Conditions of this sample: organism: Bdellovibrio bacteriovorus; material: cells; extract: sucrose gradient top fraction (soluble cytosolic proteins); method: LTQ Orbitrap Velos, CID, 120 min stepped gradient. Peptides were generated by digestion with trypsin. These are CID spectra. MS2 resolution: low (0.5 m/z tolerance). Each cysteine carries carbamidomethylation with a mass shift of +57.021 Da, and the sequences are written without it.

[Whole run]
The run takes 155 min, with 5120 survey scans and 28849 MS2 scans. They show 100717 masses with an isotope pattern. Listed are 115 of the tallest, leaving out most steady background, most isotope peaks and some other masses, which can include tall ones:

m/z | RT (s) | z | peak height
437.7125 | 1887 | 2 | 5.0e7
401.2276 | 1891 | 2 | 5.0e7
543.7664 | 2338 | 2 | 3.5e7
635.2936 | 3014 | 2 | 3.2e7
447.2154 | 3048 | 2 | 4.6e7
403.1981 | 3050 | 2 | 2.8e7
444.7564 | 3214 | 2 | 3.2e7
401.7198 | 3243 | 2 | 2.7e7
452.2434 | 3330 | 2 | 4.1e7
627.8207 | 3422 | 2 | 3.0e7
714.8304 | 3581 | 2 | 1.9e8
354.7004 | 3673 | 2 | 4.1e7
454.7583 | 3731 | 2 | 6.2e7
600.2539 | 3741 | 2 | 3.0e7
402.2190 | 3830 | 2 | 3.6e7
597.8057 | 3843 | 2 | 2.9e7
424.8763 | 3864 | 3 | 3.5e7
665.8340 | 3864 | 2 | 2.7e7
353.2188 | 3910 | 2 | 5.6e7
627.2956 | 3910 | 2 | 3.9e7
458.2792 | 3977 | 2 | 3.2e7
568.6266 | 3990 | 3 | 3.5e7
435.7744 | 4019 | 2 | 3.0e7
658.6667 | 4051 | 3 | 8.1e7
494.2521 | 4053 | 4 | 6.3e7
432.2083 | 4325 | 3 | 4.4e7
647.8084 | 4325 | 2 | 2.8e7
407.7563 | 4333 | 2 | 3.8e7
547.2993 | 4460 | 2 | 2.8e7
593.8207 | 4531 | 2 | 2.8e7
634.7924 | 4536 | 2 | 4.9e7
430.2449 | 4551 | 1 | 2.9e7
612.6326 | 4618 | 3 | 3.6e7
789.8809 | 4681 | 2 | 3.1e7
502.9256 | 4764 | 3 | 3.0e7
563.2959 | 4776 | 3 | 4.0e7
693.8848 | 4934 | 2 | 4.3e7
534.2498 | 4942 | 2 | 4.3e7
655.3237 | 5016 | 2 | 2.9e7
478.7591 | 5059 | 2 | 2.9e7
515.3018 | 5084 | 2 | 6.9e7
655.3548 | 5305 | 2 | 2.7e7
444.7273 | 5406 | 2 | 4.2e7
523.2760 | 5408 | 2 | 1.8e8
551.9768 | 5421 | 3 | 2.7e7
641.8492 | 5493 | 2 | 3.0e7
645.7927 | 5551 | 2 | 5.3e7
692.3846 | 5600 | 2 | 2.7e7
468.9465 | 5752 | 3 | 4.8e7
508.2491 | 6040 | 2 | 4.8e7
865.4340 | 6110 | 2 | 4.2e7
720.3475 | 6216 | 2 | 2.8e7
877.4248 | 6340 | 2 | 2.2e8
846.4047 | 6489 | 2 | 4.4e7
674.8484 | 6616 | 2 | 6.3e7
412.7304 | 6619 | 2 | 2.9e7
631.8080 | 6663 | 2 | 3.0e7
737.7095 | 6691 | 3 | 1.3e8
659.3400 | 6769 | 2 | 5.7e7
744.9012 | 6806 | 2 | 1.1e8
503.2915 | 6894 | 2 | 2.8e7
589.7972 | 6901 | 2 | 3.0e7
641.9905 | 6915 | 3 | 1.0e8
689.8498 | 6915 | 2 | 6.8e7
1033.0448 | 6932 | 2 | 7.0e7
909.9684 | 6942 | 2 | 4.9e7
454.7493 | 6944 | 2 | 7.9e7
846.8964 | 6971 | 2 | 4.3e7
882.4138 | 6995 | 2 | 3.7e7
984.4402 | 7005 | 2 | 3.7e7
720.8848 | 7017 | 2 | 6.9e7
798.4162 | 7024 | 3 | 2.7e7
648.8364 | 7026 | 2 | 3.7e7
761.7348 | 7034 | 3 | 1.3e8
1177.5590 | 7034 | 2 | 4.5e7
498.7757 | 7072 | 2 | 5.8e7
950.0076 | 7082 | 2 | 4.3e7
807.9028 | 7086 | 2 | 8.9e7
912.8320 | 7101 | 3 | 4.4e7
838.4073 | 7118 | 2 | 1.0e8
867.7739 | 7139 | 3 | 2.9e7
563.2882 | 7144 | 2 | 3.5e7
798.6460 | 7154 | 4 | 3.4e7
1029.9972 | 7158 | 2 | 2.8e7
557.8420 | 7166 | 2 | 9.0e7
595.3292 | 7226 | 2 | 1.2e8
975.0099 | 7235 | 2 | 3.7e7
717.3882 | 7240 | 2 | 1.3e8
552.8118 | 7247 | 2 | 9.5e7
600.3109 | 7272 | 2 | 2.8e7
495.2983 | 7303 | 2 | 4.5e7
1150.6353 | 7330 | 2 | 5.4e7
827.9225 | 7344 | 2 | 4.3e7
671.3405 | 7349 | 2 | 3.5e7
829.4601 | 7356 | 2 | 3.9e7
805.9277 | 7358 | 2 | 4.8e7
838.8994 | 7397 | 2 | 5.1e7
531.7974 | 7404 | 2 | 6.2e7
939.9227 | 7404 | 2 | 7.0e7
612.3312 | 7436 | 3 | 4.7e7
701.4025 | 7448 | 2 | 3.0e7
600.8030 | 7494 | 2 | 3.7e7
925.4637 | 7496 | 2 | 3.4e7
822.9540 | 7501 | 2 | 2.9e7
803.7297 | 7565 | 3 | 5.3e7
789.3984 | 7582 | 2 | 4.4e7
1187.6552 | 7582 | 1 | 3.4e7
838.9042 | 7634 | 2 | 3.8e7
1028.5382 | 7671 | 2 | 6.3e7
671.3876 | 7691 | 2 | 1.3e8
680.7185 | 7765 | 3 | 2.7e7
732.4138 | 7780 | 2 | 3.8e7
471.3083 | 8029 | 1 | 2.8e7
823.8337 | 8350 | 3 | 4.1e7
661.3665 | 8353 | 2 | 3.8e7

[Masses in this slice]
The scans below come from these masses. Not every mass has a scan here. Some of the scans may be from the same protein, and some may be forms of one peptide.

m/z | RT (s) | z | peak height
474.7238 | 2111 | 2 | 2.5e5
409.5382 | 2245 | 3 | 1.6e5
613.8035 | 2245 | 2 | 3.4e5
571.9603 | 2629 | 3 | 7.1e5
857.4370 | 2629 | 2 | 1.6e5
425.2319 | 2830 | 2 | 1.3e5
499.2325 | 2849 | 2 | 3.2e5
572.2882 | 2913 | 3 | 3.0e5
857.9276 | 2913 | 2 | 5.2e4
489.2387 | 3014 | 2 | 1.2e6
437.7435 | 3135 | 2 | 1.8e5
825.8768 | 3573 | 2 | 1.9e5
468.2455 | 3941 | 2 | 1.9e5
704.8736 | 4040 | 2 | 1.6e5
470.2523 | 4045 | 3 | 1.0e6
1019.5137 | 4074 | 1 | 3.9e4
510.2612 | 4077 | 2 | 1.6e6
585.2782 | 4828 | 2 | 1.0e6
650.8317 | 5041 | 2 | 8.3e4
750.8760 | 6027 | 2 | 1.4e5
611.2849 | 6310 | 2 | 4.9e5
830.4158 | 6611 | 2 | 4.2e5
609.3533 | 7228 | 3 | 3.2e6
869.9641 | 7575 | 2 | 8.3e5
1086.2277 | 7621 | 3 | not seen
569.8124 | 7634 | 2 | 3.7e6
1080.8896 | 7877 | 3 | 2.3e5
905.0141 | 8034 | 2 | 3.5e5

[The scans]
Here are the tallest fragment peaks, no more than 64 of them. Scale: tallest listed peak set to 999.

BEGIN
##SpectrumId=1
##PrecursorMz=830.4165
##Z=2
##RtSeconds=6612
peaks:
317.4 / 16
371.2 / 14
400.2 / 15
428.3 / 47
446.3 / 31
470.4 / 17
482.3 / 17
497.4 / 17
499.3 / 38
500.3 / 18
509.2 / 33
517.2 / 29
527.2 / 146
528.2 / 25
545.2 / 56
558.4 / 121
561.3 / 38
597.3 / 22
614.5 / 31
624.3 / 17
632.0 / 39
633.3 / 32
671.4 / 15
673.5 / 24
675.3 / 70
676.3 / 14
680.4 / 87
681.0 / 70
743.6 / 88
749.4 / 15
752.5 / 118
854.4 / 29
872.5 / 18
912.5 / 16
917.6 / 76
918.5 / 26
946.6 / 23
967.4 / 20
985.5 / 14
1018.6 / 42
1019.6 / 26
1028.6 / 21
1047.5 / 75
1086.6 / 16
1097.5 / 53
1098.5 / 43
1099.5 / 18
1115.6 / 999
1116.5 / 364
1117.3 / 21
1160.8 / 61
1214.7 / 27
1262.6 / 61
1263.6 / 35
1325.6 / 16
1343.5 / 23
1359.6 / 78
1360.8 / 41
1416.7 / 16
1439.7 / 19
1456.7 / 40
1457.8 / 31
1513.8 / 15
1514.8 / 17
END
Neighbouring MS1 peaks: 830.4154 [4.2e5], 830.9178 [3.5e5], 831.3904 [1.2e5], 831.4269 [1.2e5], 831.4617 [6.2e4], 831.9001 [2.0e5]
Likeliest peptide: VGSGPFPTELNDEIGK [99%]
Peak assignments: 428.3 y4-H2O | 446.3 y4 | 517.2 a6 | 527.2 b6-H2O | 545.2 b6 | 558.4 y10++ | 561.3 y5 | 614.5 a7 | 624.3 b7-H2O | 632.0 y11++ | 675.3 y6 | 676.3 y6 isotope | 680.4 y12++ | 743.6 y14-H2O++ | 752.5 y14++ | 854.4 b9-H2O | 917.6 y8 | 918.5 y8 isotope | 967.4 b10-H2O | 985.5 b10 | 1018.6 y9 | 1019.6 y9 isotope | 1097.5 y10-H2O | 1115.6 y10 | 1116.5 y10 isotope | 1214.7 b12 | 1262.6 y11 | 1263.6 y11 isotope | 1325.6 b13-H2O | 1343.5 b13 | 1359.6 y12 | 1360.8 y12 isotope | 1439.7 b14-NH3 | 1456.7 b14 | 1457.8 b14 isotope

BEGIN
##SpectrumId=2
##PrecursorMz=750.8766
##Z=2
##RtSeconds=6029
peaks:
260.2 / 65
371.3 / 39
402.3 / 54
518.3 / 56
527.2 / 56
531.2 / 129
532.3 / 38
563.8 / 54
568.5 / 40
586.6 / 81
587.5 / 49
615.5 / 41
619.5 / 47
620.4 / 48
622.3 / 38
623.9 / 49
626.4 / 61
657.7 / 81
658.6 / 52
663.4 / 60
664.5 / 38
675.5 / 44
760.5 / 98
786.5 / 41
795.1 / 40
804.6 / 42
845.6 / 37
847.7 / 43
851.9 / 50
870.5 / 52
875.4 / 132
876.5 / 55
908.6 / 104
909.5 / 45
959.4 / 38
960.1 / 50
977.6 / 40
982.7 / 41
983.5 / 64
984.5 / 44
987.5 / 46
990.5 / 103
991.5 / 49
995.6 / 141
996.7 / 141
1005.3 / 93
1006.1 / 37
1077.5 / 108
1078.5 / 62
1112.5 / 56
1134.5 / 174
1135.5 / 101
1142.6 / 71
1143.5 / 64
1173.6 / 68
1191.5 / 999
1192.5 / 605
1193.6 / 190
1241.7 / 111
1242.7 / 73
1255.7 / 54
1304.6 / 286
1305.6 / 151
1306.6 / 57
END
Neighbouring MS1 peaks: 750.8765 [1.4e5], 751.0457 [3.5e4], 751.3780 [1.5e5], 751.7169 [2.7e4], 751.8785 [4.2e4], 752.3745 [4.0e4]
Likeliest peptide: VPIGGSDDELEELK [99%]
Peak assignments: 260.2 y2 | 371.3 y3-H2O | 518.3 y4 | 626.4 b7 | 760.5 y6 | 870.5 b9 | 875.4 y7 | 876.5 y7 isotope | 983.5 b10 | 984.5 b10 isotope | 990.5 y8 | 991.5 y8 isotope | 1077.5 y9 | 1078.5 y9 isotope | 1112.5 b11 | 1134.5 y10 | 1135.5 y10 isotope | 1173.6 y11-H2O | 1191.5 y11 | 1192.5 y11 isotope | 1241.7 b12 | 1242.7 b12 isotope | 1304.6 y12 | 1305.6 y12 isotope

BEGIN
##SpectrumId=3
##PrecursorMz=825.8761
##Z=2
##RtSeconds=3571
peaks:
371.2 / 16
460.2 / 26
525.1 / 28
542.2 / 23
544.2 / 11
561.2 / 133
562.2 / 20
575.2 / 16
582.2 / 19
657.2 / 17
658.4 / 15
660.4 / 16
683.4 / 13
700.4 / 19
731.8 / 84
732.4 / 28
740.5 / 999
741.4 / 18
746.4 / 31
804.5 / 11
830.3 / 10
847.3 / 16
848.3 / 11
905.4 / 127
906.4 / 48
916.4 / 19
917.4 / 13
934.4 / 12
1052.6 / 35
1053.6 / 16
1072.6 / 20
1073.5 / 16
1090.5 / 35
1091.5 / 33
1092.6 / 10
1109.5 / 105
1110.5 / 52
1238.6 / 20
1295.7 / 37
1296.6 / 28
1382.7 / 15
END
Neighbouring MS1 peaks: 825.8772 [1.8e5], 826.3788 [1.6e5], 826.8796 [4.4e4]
Likeliest peptide: unassigned

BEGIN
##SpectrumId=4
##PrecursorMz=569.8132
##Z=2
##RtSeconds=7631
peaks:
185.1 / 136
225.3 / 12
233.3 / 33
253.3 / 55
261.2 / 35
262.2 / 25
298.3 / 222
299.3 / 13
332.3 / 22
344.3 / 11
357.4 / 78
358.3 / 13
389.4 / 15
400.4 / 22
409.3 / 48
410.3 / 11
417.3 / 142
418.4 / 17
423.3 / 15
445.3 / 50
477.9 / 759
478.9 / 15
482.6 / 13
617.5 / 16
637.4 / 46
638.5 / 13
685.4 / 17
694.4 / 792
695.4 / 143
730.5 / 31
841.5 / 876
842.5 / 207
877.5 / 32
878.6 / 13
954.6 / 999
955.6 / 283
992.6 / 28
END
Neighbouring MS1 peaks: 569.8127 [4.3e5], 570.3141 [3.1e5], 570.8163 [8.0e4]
Likeliest peptide: AILFGDLFDK [99%]
Peak assignments: 185.1 b2 | 262.2 y2 | 298.3 b3 | 409.3 y3 | 410.3 y3 isotope | 417.3 a4 | 445.3 b4 | 477.9 y8++ | 637.4 y5 | 638.5 y5 isotope | 694.4 y6 | 695.4 y6 isotope | 730.5 b7 | 841.5 y7 | 842.5 y7 isotope | 877.5 b8 | 878.6 b8 isotope | 954.6 y8 | 955.6 y8 isotope | 992.6 b9

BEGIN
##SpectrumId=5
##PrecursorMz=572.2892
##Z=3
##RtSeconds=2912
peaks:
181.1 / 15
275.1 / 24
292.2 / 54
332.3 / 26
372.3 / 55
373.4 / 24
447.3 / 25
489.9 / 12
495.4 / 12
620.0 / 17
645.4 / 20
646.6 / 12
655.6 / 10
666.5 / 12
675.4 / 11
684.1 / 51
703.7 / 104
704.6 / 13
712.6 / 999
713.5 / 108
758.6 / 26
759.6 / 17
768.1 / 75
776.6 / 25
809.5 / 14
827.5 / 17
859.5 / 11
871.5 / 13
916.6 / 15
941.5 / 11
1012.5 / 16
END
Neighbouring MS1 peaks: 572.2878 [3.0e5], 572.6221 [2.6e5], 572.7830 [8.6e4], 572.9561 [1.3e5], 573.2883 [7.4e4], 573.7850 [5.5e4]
Likeliest peptide: YQGGANAGHTLVVN(+0.98)GQK [95%]
Peak assignments: 292.2 b2 | 332.3 y3 | 447.3 y4 | 684.1 y14++ | 703.7 y15-H2O++ | 712.6 y15++ | 758.6 y7 | 859.5 y8

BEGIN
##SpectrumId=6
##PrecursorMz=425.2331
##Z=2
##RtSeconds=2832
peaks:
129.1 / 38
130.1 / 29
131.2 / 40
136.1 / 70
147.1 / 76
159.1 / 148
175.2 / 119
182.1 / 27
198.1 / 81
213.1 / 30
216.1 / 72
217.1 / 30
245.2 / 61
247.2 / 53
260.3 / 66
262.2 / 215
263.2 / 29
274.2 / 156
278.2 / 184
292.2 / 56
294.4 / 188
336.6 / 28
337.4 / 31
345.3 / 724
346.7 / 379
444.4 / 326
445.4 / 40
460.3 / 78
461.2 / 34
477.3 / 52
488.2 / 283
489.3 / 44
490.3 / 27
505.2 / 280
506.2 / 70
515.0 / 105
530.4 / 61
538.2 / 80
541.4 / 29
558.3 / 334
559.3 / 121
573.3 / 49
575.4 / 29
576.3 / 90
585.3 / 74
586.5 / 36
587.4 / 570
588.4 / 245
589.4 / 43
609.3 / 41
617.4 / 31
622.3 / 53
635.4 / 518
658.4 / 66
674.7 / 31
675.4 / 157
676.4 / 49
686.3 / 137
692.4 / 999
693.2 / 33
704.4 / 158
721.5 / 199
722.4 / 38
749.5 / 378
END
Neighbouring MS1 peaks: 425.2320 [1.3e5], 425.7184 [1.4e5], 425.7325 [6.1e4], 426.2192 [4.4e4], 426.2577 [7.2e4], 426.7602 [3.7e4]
Likeliest peptide: GAYNVAVR [99%]
Peak assignments: 129.1 b2 | 136.1 Imm-Y | 175.2 y1 | 274.2 y2 | 292.2 b3 | 345.3 y3 | 444.4 y4 | 445.4 y4 isotope | 477.3 a5 | 488.2 b5-NH3 | 489.3 b5-NH3 isotope | 505.2 b5 | 506.2 b5 isotope | 541.4 y5-NH3 | 558.3 y5 | 576.3 b6 | 658.4 b7-NH3 | 675.4 b7 | 676.4 b7 isotope | 704.4 y6-NH3 | 721.5 y6 | 722.4 y6 isotope

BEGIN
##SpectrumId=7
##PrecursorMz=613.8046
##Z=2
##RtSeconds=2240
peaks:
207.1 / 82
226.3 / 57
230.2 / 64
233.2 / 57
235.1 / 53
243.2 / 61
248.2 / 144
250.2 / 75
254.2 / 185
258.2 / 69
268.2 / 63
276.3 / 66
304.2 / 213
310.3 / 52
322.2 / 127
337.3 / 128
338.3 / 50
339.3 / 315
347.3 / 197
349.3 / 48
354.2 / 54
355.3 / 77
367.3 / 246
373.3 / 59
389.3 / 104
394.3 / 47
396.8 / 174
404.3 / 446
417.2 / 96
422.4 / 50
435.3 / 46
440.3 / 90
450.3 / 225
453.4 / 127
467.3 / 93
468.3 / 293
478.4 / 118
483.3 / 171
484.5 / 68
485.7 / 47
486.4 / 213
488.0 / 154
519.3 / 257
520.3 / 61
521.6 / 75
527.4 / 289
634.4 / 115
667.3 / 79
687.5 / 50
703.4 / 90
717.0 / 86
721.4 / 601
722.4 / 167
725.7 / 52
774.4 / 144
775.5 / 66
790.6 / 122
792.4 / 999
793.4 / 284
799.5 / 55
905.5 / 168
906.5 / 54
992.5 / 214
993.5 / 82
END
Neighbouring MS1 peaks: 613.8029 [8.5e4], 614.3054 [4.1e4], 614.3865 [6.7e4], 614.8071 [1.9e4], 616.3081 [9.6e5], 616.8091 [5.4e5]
Likeliest peptide: AYSIASDDRTK [99%]
Peak assignments: 207.1 a2 | 230.2 y2-H2O | 235.1 b2 | 248.2 y2 | 304.2 b3-H2O | 322.2 b3 | 396.8 y7++ | 404.3 y3 | 417.2 b4-H2O | 435.3 b4 | 453.4 y8++ | 519.3 y4 | 520.3 y4 isotope | 634.4 y5 | 721.4 y6 | 722.4 y6 isotope | 792.4 y7 | 793.4 y7 isotope | 905.5 y8 | 906.5 y8 isotope | 992.5 y9 | 993.5 y9 isotope

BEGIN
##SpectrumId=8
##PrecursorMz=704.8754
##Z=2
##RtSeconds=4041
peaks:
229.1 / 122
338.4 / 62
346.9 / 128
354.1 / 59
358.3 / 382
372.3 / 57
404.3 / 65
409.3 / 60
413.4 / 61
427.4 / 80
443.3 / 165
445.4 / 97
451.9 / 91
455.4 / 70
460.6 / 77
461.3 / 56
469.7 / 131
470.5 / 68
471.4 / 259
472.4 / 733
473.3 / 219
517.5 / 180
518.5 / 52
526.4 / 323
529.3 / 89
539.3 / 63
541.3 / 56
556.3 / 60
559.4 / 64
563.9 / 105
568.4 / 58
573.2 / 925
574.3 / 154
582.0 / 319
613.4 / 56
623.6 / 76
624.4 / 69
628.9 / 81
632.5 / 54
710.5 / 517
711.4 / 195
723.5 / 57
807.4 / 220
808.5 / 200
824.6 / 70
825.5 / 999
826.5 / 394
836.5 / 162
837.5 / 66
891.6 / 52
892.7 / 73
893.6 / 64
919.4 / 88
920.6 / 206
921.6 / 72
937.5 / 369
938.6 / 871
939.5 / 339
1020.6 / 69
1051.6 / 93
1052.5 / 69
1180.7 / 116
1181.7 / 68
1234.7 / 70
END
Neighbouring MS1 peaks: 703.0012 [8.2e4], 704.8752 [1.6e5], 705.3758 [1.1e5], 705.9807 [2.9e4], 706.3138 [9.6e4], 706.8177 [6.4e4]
Likeliest peptide: VEEIIDHTPTVR [99%]
Peak assignments: 229.1 b2 | 346.9 y6-H2O++ | 358.3 b3 | 404.3 y7-H2O++ | 413.4 y7++ | 443.3 a4 | 455.4 y4-NH3 | 469.7 y8++ or b8++ | 471.4 b4 | 472.4 y4 | 473.3 y4 isotope | 517.5 y9-H2O++ | 526.4 y9++ | 582.0 y10-H2O++ | 710.5 y6 | 711.4 y6 isotope | 807.4 y7-H2O | 825.5 y7 | 826.5 y7 isotope | 836.5 b7 | 837.5 b7 isotope | 920.6 y8-H2O | 937.5 b8 | 938.6 y8 | 939.5 y8 isotope | 1051.6 y9 | 1052.5 y9 isotope | 1180.7 y10 | 1181.7 y10 isotope | 1234.7 b11

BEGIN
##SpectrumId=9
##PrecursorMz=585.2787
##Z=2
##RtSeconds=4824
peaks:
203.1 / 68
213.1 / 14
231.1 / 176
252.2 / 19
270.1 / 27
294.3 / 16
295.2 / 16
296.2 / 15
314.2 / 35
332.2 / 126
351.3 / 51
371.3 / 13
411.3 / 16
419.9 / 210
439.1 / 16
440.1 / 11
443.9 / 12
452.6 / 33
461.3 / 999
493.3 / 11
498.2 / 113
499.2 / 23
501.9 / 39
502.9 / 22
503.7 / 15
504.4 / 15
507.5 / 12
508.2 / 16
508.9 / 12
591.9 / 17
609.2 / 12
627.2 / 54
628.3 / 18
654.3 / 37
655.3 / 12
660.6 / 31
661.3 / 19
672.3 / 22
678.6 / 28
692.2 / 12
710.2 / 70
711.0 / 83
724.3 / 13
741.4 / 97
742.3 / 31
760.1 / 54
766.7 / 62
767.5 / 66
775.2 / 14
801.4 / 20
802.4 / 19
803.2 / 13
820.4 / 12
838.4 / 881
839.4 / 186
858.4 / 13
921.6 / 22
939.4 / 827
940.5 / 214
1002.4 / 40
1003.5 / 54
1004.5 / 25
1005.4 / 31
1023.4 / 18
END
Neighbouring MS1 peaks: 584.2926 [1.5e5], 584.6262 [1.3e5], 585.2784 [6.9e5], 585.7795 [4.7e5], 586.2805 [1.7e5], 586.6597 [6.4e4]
Likeliest peptide: TETPNEFGFK [99%]
Peak assignments: 203.1 a2 | 231.1 b2 | 332.2 b3 | 351.3 y3 | 419.9 y7++ | 461.3 y8-H2O++ | 498.2 y4 | 499.2 y4 isotope | 627.2 y5 | 628.3 y5 isotope | 654.3 b6-H2O | 672.3 b6 | 741.4 y6 | 742.3 y6 isotope | 801.4 b7-H2O | 838.4 y7 | 839.4 y7 isotope | 939.4 y8 | 940.5 y8 isotope | 1005.4 b9-H2O

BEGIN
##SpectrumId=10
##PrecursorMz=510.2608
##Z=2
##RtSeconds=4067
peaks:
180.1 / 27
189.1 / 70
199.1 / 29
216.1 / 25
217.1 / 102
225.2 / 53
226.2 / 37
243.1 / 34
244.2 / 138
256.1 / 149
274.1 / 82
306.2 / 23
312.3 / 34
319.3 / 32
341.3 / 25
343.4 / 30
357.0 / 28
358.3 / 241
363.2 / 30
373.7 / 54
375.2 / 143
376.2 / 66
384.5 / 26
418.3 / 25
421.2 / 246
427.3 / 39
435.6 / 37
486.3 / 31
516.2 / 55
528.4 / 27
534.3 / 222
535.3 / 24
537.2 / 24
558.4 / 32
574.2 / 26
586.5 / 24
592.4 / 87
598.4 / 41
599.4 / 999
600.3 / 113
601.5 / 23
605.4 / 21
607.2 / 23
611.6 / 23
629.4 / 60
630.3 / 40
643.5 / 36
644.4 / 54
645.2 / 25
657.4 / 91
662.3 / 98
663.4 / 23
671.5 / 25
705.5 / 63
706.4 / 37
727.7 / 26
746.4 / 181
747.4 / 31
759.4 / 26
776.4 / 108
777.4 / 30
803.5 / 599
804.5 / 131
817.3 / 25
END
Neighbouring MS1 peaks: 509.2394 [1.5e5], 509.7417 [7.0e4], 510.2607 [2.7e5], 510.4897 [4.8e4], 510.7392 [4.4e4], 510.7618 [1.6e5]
Likeliest peptide: DTGFLQNPK [99%]
Peak assignments: 189.1 a2 | 199.1 b2-H2O | 217.1 b2 | 244.2 y2 | 256.1 b3-H2O | 274.1 b3 | 358.3 y3 | 421.2 b4 | 486.3 y4 | 516.2 b5-H2O | 534.3 b5 | 535.3 b5 isotope | 599.4 y5 | 600.3 y5 isotope | 644.4 b6-H2O | 662.3 b6 | 663.4 b6 isotope | 746.4 y6 | 747.4 y6 isotope | 759.4 b7-NH3 | 776.4 b7 | 777.4 b7 isotope | 803.5 y7 | 804.5 y7 isotope

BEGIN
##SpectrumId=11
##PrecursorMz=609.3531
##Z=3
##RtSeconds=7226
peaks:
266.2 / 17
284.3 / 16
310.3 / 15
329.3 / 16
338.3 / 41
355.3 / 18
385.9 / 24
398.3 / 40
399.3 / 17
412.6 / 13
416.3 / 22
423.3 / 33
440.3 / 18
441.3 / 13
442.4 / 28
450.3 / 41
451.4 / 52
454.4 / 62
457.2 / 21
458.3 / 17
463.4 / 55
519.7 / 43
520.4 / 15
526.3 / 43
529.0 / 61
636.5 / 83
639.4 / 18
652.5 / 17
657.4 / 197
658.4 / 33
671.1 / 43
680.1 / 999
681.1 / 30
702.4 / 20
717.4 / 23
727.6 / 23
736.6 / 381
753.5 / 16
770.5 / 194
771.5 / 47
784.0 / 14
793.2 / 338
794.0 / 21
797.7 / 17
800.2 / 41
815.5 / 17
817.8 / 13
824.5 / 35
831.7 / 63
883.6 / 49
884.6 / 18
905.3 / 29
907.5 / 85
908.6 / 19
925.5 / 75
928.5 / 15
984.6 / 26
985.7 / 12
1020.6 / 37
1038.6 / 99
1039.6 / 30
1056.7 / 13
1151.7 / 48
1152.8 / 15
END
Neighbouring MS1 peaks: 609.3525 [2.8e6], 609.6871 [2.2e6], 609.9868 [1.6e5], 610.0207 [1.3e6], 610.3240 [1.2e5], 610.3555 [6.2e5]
Likeliest peptide: QLLISDTATLILPYHK [50%]; or QLLISDTATIILPYHK [50%]
Peak assignments (top candidate): 338.3 b3-NH3 | 385.9 y6++ | 442.4 y7++ | 450.3 b4-H2O | 451.4 b4-NH3 | 463.4 b9-H2O++ | 526.3 y4-H2O | 636.5 y11++ | 657.4 y5 | 658.4 y5 isotope | 680.1 y12++ | 736.6 y13++ | 770.5 y6 | 793.2 y14++ | 824.5 b8-H2O | 883.6 y7 | 884.6 y7 isotope | 925.5 b9-H2O | 984.6 y8 | 985.7 y8 isotope | 1038.6 b10-H2O or y9-NH3 | 1151.7 b11-H2O | 1152.8 b11-H2O isotope

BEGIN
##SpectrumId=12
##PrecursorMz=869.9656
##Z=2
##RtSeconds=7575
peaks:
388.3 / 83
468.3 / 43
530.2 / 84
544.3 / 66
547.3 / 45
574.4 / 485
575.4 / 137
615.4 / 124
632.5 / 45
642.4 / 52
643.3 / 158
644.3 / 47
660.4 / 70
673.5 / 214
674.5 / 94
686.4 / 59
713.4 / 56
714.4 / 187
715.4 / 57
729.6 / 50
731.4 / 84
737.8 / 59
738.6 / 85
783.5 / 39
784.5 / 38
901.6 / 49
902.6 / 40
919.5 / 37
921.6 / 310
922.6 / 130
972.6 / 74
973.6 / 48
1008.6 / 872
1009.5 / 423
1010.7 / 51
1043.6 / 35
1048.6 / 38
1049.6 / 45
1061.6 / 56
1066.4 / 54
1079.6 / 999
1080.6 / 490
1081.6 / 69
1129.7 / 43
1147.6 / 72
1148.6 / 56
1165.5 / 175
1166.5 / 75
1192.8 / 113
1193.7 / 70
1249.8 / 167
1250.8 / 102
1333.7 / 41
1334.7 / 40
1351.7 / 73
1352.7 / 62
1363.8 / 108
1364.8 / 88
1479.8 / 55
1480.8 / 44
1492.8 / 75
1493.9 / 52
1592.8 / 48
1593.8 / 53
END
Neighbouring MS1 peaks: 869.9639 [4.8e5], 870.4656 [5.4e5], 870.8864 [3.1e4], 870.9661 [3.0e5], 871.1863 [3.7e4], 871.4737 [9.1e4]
Likeliest peptide: FVENGLASTFVWQLK [99%]
Peak assignments: 388.3 y3 | 530.2 b5-NH3 | 547.3 b5 | 574.4 y4 | 575.4 y4 isotope | 632.5 a6 | 642.4 b6-H2O | 643.3 b6-NH3 | 644.3 b6-NH3 isotope | 660.4 b6 | 673.5 y5 | 674.5 y5 isotope | 713.4 b7-H2O | 714.4 b7-NH3 | 715.4 b7-NH3 isotope | 731.4 b7 | 901.6 b9-H2O | 919.5 b9 | 921.6 y7 | 922.6 y7 isotope | 1008.6 y8 | 1009.5 y8 isotope | 1048.6 b10-H2O | 1049.6 b10-NH3 | 1061.6 y9-H2O | 1066.4 b10 | 1079.6 y9 | 1080.6 y9 isotope | 1147.6 b11-H2O | 1165.5 b11 | 1166.5 b11 isotope | 1192.8 y10 | 1193.7 y10 isotope | 1249.8 y11 | 1250.8 y11 isotope | 1333.7 b12-H2O | 1351.7 b12 | 1352.7 b12 isotope | 1363.8 y12 | 1364.8 y12 isotope | 1479.8 b13 | 1480.8 b13 isotope | 1492.8 y13 | 1493.9 y13 isotope | 1592.8 b14 | 1593.8 b14 isotope

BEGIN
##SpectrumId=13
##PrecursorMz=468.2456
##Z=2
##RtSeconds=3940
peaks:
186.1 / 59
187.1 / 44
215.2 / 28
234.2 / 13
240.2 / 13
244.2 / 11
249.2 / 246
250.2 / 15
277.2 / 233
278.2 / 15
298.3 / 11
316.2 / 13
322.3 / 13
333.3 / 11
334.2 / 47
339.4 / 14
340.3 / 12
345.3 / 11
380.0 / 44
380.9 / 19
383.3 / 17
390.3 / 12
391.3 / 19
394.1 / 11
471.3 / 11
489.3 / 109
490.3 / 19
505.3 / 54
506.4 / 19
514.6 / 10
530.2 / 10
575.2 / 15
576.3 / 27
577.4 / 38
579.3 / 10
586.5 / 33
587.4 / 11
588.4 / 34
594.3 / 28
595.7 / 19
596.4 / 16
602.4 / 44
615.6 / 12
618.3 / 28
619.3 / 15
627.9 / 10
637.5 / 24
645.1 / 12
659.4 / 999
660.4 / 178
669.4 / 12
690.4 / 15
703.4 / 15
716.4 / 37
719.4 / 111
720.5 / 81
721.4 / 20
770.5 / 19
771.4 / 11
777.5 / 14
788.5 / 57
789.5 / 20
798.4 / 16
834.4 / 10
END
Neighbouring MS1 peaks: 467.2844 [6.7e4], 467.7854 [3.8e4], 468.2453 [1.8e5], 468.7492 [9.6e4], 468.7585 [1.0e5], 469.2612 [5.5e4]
Likeliest peptide: FEGIENVK [99%]
Peak assignments: 249.2 a2 | 277.2 b2 | 334.2 b3 | 489.3 y4 | 490.3 y4 isotope | 576.3 b5 | 602.4 y5 | 659.4 y6 | 660.4 y6 isotope | 788.5 y7

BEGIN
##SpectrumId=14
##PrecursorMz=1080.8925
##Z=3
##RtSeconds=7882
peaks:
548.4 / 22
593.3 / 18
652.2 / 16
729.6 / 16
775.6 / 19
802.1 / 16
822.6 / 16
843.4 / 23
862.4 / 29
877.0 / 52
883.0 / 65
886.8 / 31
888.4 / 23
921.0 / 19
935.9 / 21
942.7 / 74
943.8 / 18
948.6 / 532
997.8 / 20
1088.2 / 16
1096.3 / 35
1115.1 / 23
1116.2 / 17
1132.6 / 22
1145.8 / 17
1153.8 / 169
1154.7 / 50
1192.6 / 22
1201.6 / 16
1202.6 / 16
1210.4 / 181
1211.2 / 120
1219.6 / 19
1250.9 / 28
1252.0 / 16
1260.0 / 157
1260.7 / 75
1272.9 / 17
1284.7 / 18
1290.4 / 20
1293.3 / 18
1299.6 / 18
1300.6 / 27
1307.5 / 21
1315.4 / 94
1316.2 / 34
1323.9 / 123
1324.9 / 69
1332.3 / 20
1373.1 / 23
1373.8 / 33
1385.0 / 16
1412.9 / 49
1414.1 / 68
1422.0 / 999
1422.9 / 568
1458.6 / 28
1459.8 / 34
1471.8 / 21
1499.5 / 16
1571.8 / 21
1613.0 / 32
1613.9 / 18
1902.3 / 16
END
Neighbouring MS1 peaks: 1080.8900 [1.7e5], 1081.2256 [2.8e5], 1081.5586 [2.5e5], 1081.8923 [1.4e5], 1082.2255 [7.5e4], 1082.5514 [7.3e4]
Likeliest peptide: LGEVPVQVLDQQYSLLSADHSVLENVMEK [90%]
Peak assignments: 862.4 y7 | 886.8 y16++ | 948.6 y25+++ | 1096.3 y19++ | 1153.8 y20++ | 1210.4 y21++ | 1260.0 y22++ | 1300.6 y11 | 1315.4 y23-NH3++ | 1323.9 y23++ | 1373.1 y24++ | 1412.9 y25-H2O++ | 1422.0 y25++ | 1458.6 y13 | 1571.8 y14

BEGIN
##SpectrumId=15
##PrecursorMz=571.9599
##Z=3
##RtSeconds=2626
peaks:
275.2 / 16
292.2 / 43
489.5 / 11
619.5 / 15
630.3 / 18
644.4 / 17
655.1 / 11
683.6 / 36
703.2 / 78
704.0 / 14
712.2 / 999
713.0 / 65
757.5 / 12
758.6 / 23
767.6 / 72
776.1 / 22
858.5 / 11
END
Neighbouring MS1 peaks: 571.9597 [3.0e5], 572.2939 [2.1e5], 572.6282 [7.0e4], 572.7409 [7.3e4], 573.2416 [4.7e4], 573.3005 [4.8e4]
Likeliest peptide: YQGGANAGHTLVVNGQK [99%]
Peak assignments: 275.2 y2 | 292.2 b2 | 683.6 y14++ | 712.2 y15++ | 757.5 y7 | 776.1 y16++ | 858.5 y8

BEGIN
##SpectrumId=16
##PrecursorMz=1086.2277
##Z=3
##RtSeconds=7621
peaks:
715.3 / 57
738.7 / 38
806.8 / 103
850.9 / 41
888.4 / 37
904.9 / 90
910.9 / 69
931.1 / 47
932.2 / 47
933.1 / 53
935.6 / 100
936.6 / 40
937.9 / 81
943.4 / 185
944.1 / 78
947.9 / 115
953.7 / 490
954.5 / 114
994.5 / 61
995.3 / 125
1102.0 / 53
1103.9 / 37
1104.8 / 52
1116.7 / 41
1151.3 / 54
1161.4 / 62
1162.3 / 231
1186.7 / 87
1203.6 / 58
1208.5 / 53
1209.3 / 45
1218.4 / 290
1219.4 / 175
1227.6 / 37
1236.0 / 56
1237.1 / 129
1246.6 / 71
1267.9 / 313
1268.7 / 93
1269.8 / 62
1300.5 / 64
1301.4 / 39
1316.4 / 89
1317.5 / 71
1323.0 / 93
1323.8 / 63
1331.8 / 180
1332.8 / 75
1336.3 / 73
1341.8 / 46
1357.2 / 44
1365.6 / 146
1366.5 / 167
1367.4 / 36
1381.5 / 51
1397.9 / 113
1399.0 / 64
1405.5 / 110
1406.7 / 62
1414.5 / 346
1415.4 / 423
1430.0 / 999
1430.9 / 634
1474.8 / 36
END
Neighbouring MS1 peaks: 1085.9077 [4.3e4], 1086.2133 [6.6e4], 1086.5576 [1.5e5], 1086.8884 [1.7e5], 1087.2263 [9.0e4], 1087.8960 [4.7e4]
Compared with scan 14, the neutral mass is about 16.01 Da heavier. Moved by the same mass, divided by the ion's charge: scan 14's y11 to 1316.4, y13 to 1474.8, y21++ to 1218.4, y22++ to 1267.9, y23++ to 1331.8.
Likeliest peptide: LGEVPVQVLDQQYSLLSADHSVLENVM(+15.99)EK [90%]
Peak assignments: 850.9 y15++ | 935.6 b9 or b17++ | 953.7 y25+++ | 1218.4 y21++ | 1267.9 y22++ | 1316.4 y11 | 1317.5 y11 isotope | 1331.8 y23++ | 1430.0 y25++ | 1474.8 y13

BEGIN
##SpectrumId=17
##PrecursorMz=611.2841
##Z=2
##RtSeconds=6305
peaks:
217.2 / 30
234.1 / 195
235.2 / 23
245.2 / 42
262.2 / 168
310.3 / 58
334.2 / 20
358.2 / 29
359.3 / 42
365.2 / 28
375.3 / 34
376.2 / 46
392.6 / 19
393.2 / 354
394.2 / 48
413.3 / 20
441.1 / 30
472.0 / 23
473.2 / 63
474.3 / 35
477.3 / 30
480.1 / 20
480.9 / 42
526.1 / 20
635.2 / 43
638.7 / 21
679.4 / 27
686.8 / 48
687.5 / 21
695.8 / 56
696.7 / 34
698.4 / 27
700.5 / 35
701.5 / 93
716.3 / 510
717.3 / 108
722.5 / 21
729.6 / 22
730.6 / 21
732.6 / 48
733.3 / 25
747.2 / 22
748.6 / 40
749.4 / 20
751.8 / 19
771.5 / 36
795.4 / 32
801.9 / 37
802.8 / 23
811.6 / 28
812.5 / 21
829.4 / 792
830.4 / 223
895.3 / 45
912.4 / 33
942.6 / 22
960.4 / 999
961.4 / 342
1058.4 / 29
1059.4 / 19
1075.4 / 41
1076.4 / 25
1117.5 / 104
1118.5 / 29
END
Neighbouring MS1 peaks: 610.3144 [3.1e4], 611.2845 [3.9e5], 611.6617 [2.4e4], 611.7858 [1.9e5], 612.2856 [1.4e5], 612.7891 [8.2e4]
Likeliest peptide: NFMLENYYK [99%]
Peak assignments: 234.1 a2 | 245.2 b2-NH3 | 262.2 b2 | 310.3 y2 | 365.2 a3 | 376.2 b3-NH3 | 393.2 b3 | 394.2 b3 isotope | 473.2 y3 | 635.2 b5 | 698.4 y5-H2O | 716.3 y5 | 717.3 y5 isotope | 829.4 y6 | 830.4 y6 isotope | 912.4 b7 | 960.4 y7 | 961.4 y7 isotope | 1058.4 b8-NH3 | 1059.4 b8-NH3 isotope | 1075.4 b8 | 1076.4 b8 isotope

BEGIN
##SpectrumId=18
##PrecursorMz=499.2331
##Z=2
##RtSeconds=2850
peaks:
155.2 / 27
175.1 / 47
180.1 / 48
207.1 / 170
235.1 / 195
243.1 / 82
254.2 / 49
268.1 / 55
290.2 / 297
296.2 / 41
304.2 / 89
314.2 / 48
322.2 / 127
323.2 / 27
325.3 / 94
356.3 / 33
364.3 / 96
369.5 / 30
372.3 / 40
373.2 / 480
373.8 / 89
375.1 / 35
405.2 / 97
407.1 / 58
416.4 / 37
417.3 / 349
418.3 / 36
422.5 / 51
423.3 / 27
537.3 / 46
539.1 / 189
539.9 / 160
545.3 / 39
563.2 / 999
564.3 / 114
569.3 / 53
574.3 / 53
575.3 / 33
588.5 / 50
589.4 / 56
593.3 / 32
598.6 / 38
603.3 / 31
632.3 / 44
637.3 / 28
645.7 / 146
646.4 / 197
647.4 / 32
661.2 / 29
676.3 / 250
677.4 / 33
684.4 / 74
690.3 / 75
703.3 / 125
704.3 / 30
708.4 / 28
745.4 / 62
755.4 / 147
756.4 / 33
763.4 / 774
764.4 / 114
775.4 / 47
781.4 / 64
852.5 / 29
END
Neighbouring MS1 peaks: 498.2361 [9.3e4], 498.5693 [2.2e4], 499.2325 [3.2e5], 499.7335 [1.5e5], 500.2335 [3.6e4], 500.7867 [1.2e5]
Compared with scan 7, this peptide measures about 229.14 Da lighter. The peaks in common include scan 7's b2 and b3. Moved by the same mass: that scan's y3 to 175.1 (y1 here), y4 to 290.2 (y2 here), y5 to 405.2 (y3 here), y7 to 563.2 (y5 here), y8 to 676.3 (y6 here).
Likeliest peptide: AYSIASDDR [99%]
Peak assignments: 175.1 y1 | 207.1 a2 | 235.1 b2 | 290.2 y2 | 304.2 b3-H2O | 322.2 b3 | 373.2 y7-H2O++ | 405.2 y3 | 417.3 b4-H2O | 418.3 b4-H2O isotope | 545.3 y5-H2O | 563.2 y5 | 564.3 y5 isotope | 593.3 b6 | 676.3 y6 | 677.4 y6 isotope | 690.3 b7-H2O | 708.4 b7 | 745.4 y7-H2O | 763.4 y7 | 764.4 y7 isotope

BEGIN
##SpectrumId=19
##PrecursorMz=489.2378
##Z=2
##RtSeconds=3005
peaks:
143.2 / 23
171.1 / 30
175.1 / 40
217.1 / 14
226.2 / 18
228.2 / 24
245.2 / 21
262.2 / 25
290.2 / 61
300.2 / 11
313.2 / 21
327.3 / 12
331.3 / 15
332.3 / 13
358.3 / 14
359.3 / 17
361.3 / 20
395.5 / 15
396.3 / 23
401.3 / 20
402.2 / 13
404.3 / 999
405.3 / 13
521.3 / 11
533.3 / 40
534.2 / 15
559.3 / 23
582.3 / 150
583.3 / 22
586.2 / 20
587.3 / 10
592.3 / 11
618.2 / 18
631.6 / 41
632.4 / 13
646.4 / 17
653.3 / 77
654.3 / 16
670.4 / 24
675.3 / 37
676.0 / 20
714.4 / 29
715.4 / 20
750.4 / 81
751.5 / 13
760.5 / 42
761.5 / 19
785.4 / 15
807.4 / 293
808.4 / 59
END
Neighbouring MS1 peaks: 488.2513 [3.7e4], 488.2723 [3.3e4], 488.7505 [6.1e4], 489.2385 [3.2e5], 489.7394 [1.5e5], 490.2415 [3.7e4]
Likeliest peptide: GIGPAYEDR [99%]
Peak assignments: 143.2 a2 | 171.1 b2 | 175.1 y1 | 228.2 b3 | 290.2 y2 | 396.3 b5 | 401.3 y3-H2O | 404.3 y7++ | 559.3 b6 | 582.3 y4 | 583.3 y4 isotope | 653.3 y5 | 654.3 y5 isotope | 670.4 b7-H2O | 750.4 y6 | 751.5 y6 isotope | 807.4 y7 | 808.4 y7 isotope

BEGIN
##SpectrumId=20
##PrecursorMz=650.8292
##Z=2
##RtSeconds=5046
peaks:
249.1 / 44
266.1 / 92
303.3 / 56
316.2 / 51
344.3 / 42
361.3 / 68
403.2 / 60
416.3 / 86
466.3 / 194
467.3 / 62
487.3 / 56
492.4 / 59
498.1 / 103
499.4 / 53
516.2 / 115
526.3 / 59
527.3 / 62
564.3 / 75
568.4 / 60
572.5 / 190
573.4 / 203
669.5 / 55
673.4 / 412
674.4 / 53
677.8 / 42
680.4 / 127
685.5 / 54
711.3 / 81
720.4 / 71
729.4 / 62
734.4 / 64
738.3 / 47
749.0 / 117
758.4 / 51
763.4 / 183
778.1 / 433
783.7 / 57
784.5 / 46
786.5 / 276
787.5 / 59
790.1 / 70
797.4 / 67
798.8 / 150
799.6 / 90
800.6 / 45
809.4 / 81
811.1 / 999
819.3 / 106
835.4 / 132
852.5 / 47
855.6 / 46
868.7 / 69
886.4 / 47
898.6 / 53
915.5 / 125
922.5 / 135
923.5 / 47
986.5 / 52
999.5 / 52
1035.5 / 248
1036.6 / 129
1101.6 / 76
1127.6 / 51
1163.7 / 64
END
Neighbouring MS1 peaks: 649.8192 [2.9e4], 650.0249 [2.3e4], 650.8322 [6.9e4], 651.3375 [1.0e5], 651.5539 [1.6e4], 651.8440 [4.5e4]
Likeliest peptide: HQLLEVDGFDK [99%]
Peak assignments: 249.1 b2-NH3 | 266.1 b2 | 361.3 b3-H2O | 466.3 y4 | 467.3 y4 isotope | 492.4 b4 | 564.3 y5-NH3 | 573.4 y10-H2O++ | 680.4 y6 | 720.4 b6 | 809.4 y7 | 835.4 b7 | 922.5 y8 | 923.5 y8 isotope | 1035.5 y9 | 1036.6 y9 isotope | 1163.7 y10

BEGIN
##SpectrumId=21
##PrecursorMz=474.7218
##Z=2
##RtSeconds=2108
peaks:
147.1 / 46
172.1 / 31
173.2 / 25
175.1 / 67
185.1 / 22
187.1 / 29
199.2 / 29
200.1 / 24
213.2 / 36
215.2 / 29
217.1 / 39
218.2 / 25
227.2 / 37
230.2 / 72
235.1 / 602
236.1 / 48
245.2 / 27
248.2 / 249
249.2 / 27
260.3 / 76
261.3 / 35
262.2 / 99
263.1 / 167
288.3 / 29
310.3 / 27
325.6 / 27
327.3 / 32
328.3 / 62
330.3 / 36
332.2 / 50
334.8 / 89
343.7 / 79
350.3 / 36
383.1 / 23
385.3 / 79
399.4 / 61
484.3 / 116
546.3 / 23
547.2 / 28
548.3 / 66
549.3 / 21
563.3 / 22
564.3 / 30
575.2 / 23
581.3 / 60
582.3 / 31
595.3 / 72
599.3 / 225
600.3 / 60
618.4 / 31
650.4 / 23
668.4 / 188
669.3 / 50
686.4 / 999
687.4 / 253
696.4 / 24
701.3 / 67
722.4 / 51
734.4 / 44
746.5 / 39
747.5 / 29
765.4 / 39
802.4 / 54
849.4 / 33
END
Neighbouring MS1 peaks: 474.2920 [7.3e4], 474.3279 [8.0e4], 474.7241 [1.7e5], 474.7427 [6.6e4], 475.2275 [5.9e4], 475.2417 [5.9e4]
Likeliest peptide: DFSDVHTK [90%]
Peak assignments: 147.1 y1 | 230.2 y2-H2O | 235.1 a2 | 245.2 b2-H2O | 248.2 y2 | 263.1 b2 | 332.2 b3-H2O | 334.8 y6-H2O++ | 350.3 b3 | 385.3 y3 | 484.3 y4 | 546.3 b5-H2O | 564.3 b5 | 581.3 y5-H2O | 599.3 y5 | 600.3 y5 isotope | 668.4 y6-H2O | 686.4 y6 | 687.4 y6 isotope | 701.3 b6 | 802.4 b7

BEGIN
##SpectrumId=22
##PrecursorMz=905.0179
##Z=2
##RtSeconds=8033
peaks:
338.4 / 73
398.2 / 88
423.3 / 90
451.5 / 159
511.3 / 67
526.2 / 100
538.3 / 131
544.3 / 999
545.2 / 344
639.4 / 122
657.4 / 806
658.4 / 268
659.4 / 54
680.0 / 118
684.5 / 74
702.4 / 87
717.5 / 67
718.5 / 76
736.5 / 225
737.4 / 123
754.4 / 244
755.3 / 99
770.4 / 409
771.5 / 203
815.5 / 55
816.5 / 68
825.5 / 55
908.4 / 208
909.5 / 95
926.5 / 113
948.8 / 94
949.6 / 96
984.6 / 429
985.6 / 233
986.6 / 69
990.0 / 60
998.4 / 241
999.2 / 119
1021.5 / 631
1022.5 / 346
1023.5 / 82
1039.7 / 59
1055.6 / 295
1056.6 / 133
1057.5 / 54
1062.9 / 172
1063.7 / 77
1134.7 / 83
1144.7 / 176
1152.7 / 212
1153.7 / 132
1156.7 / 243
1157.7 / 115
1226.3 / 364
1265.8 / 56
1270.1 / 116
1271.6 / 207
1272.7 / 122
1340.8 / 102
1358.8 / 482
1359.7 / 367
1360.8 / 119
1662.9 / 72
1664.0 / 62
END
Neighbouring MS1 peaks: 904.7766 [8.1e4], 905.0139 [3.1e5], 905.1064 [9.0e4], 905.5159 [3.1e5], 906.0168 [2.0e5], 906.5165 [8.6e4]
Likeliest peptide: (-17.03)-QLLISDTATLILPYHK [50%]; or (-17.03)-QLLISDTATIILPYHK [50%]
Peak assignments (top candidate): 338.4 b3 | 423.3 a4 | 451.5 b4 | 526.2 y4-H2O | 538.3 b5 | 544.3 y4 | 545.2 y4 isotope | 639.4 y5-H2O | 657.4 y5 | 658.4 y5 isotope | 680.0 y12++ | 736.5 y13++ or b7-H2O | 754.4 b7 | 755.3 b7 isotope | 770.4 y6 | 771.5 y6 isotope | 825.5 b8 | 908.4 b9-H2O | 926.5 b9 | 984.6 y8 | 985.6 y8 isotope | 1021.5 b10-H2O | 1022.5 b10-H2O isotope | 1039.7 b10 | 1055.6 y9 | 1056.6 y9 isotope | 1134.7 b11-H2O | 1152.7 b11 | 1153.7 b11 isotope | 1156.7 y10 | 1157.7 y10 isotope | 1265.8 b12 | 1271.6 y11 | 1272.7 y11 isotope | 1340.8 y12-H2O | 1358.8 y12 | 1359.7 y12 isotope | 1662.9 b15 | 1664.0 b15 isotope

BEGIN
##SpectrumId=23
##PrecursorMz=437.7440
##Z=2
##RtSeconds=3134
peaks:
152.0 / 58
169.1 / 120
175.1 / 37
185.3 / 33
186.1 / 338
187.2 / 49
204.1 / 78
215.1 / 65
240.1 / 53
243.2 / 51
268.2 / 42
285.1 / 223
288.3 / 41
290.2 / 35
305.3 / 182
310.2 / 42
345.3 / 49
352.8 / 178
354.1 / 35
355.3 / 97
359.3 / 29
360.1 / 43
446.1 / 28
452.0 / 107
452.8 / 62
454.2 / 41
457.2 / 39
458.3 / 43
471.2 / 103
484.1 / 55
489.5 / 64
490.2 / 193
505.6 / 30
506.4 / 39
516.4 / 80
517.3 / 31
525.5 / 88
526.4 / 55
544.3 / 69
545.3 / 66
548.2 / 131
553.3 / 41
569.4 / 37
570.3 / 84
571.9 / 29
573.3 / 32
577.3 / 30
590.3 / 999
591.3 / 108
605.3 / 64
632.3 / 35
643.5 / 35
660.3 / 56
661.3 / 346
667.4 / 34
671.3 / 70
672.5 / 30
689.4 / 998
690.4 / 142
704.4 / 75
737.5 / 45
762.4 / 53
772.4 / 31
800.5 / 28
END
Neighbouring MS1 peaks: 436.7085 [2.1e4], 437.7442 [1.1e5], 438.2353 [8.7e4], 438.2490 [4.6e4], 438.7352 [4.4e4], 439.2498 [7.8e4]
Likeliest peptide: GQVWVTGK [99%]
Peak assignments: 169.1 b2-NH3 | 186.1 b2 | 204.1 y2 | 268.2 b3-NH3 | 285.1 b3 | 305.3 y3 | 454.2 b4-NH3 | 471.2 b4 | 553.3 b5-NH3 | 570.3 b5 | 590.3 y5 | 591.3 y5 isotope | 671.3 b6 | 672.5 b6 isotope | 689.4 y6 | 690.4 y6 isotope | 800.5 y7-NH3

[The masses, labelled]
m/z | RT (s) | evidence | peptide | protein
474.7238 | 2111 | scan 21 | DFSDVHTK | Hypothetical metallo hydrolase (Q6MJC3)
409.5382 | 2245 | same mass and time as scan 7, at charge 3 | AYSIASDDRTK | Phenol 2-monooxygenase (Q6MKF7)
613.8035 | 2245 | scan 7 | AYSIASDDRTK | Phenol 2-monooxygenase (Q6MKF7)
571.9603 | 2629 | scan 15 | YQGGANAGHTLVVNGQK | purA
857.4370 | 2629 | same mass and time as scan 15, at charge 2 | YQGGANAGHTLVVNGQK | purA
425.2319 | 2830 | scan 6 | GAYNVAVR | FecR protein domain-containing protein (Q6MM97)
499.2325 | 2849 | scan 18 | AYSIASDDR | Phenol 2-monooxygenase (Q6MKF7)
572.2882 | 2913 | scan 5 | YQGGANAGHTLVVN(+0.98)GQK | purA
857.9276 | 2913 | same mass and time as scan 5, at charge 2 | YQGGANAGHTLVVN(+0.98)GQK | purA
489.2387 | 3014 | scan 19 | GIGPAYEDR | purA
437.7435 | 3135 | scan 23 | GQVWVTGK | FecR protein domain-containing protein (Q6MM97)
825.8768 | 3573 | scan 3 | no label | -
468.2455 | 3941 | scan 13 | FEGIENVK | Hypothetical metallo hydrolase (Q6MJC3)
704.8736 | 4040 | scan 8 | VEEIIDHTPTVR | Phenol 2-monooxygenase (Q6MKF7)
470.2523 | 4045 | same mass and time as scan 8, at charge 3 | VEEIIDHTPTVR | Phenol 2-monooxygenase (Q6MKF7)
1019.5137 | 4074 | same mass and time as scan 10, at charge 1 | DTGFLQNPK | purA
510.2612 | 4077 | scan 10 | DTGFLQNPK | purA
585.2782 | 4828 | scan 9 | TETPNEFGFK | Phenol 2-monooxygenase (Q6MKF7)
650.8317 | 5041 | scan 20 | HQLLEVDGFDK | Phenol 2-monooxygenase (Q6MKF7)
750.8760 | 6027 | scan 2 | VPIGGSDDELEELK | ragB
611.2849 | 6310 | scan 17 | NFMLENYYK | purA
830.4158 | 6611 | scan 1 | VGSGPFPTELNDEIGK | purA
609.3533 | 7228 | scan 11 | QLLISDTATLILPYHK (I or L uncertain) | purA
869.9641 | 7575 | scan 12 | FVENGLASTFVWQLK | Phenol 2-monooxygenase (Q6MKF7)
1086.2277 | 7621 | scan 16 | LGEVPVQVLDQQYSLLSADHSVLENVM(+15.99)EK | ABC-type transporter, ATPase component (Q6MHH5)
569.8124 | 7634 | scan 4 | AILFGDLFDK | purA
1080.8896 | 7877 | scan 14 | LGEVPVQVLDQQYSLLSADHSVLENVMEK | ABC-type transporter, ATPase component (Q6MHH5)
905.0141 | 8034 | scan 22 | (-17.03)-QLLISDTATLILPYHK (I or L uncertain) | purA

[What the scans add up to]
- Scans 1, 4, 5, 10, 11, 15, 17, 19 and 22: 7 peptides of Adenylosuccinate synthetase (purA, Q6MN06). These scans cover residues 33-49, 88-112, 133-141, 146-155, 170-178 and 275-290 of its 432 residues.
- Scans 6 and 23: 2 peptides of FecR protein domain-containing protein (Bd1740, Q6MM97). These scans cover residues 20-27 and 104-111 of its 307 residues.
- Scans 7, 8, 9, 12, 18 and 20: 6 peptides of Phenol 2-monooxygenase (Bd2437, Q6MKF7). These scans cover residues 12-23, 29-38, 58-68, 77-91 and 221-231 of its 240 residues.
- Scans 13 and 21: 2 peptides of Hypothetical metallo hydrolase (Bd2858, Q6MJC3). These scans cover residues 192-199 and 258-265 of its 358 residues.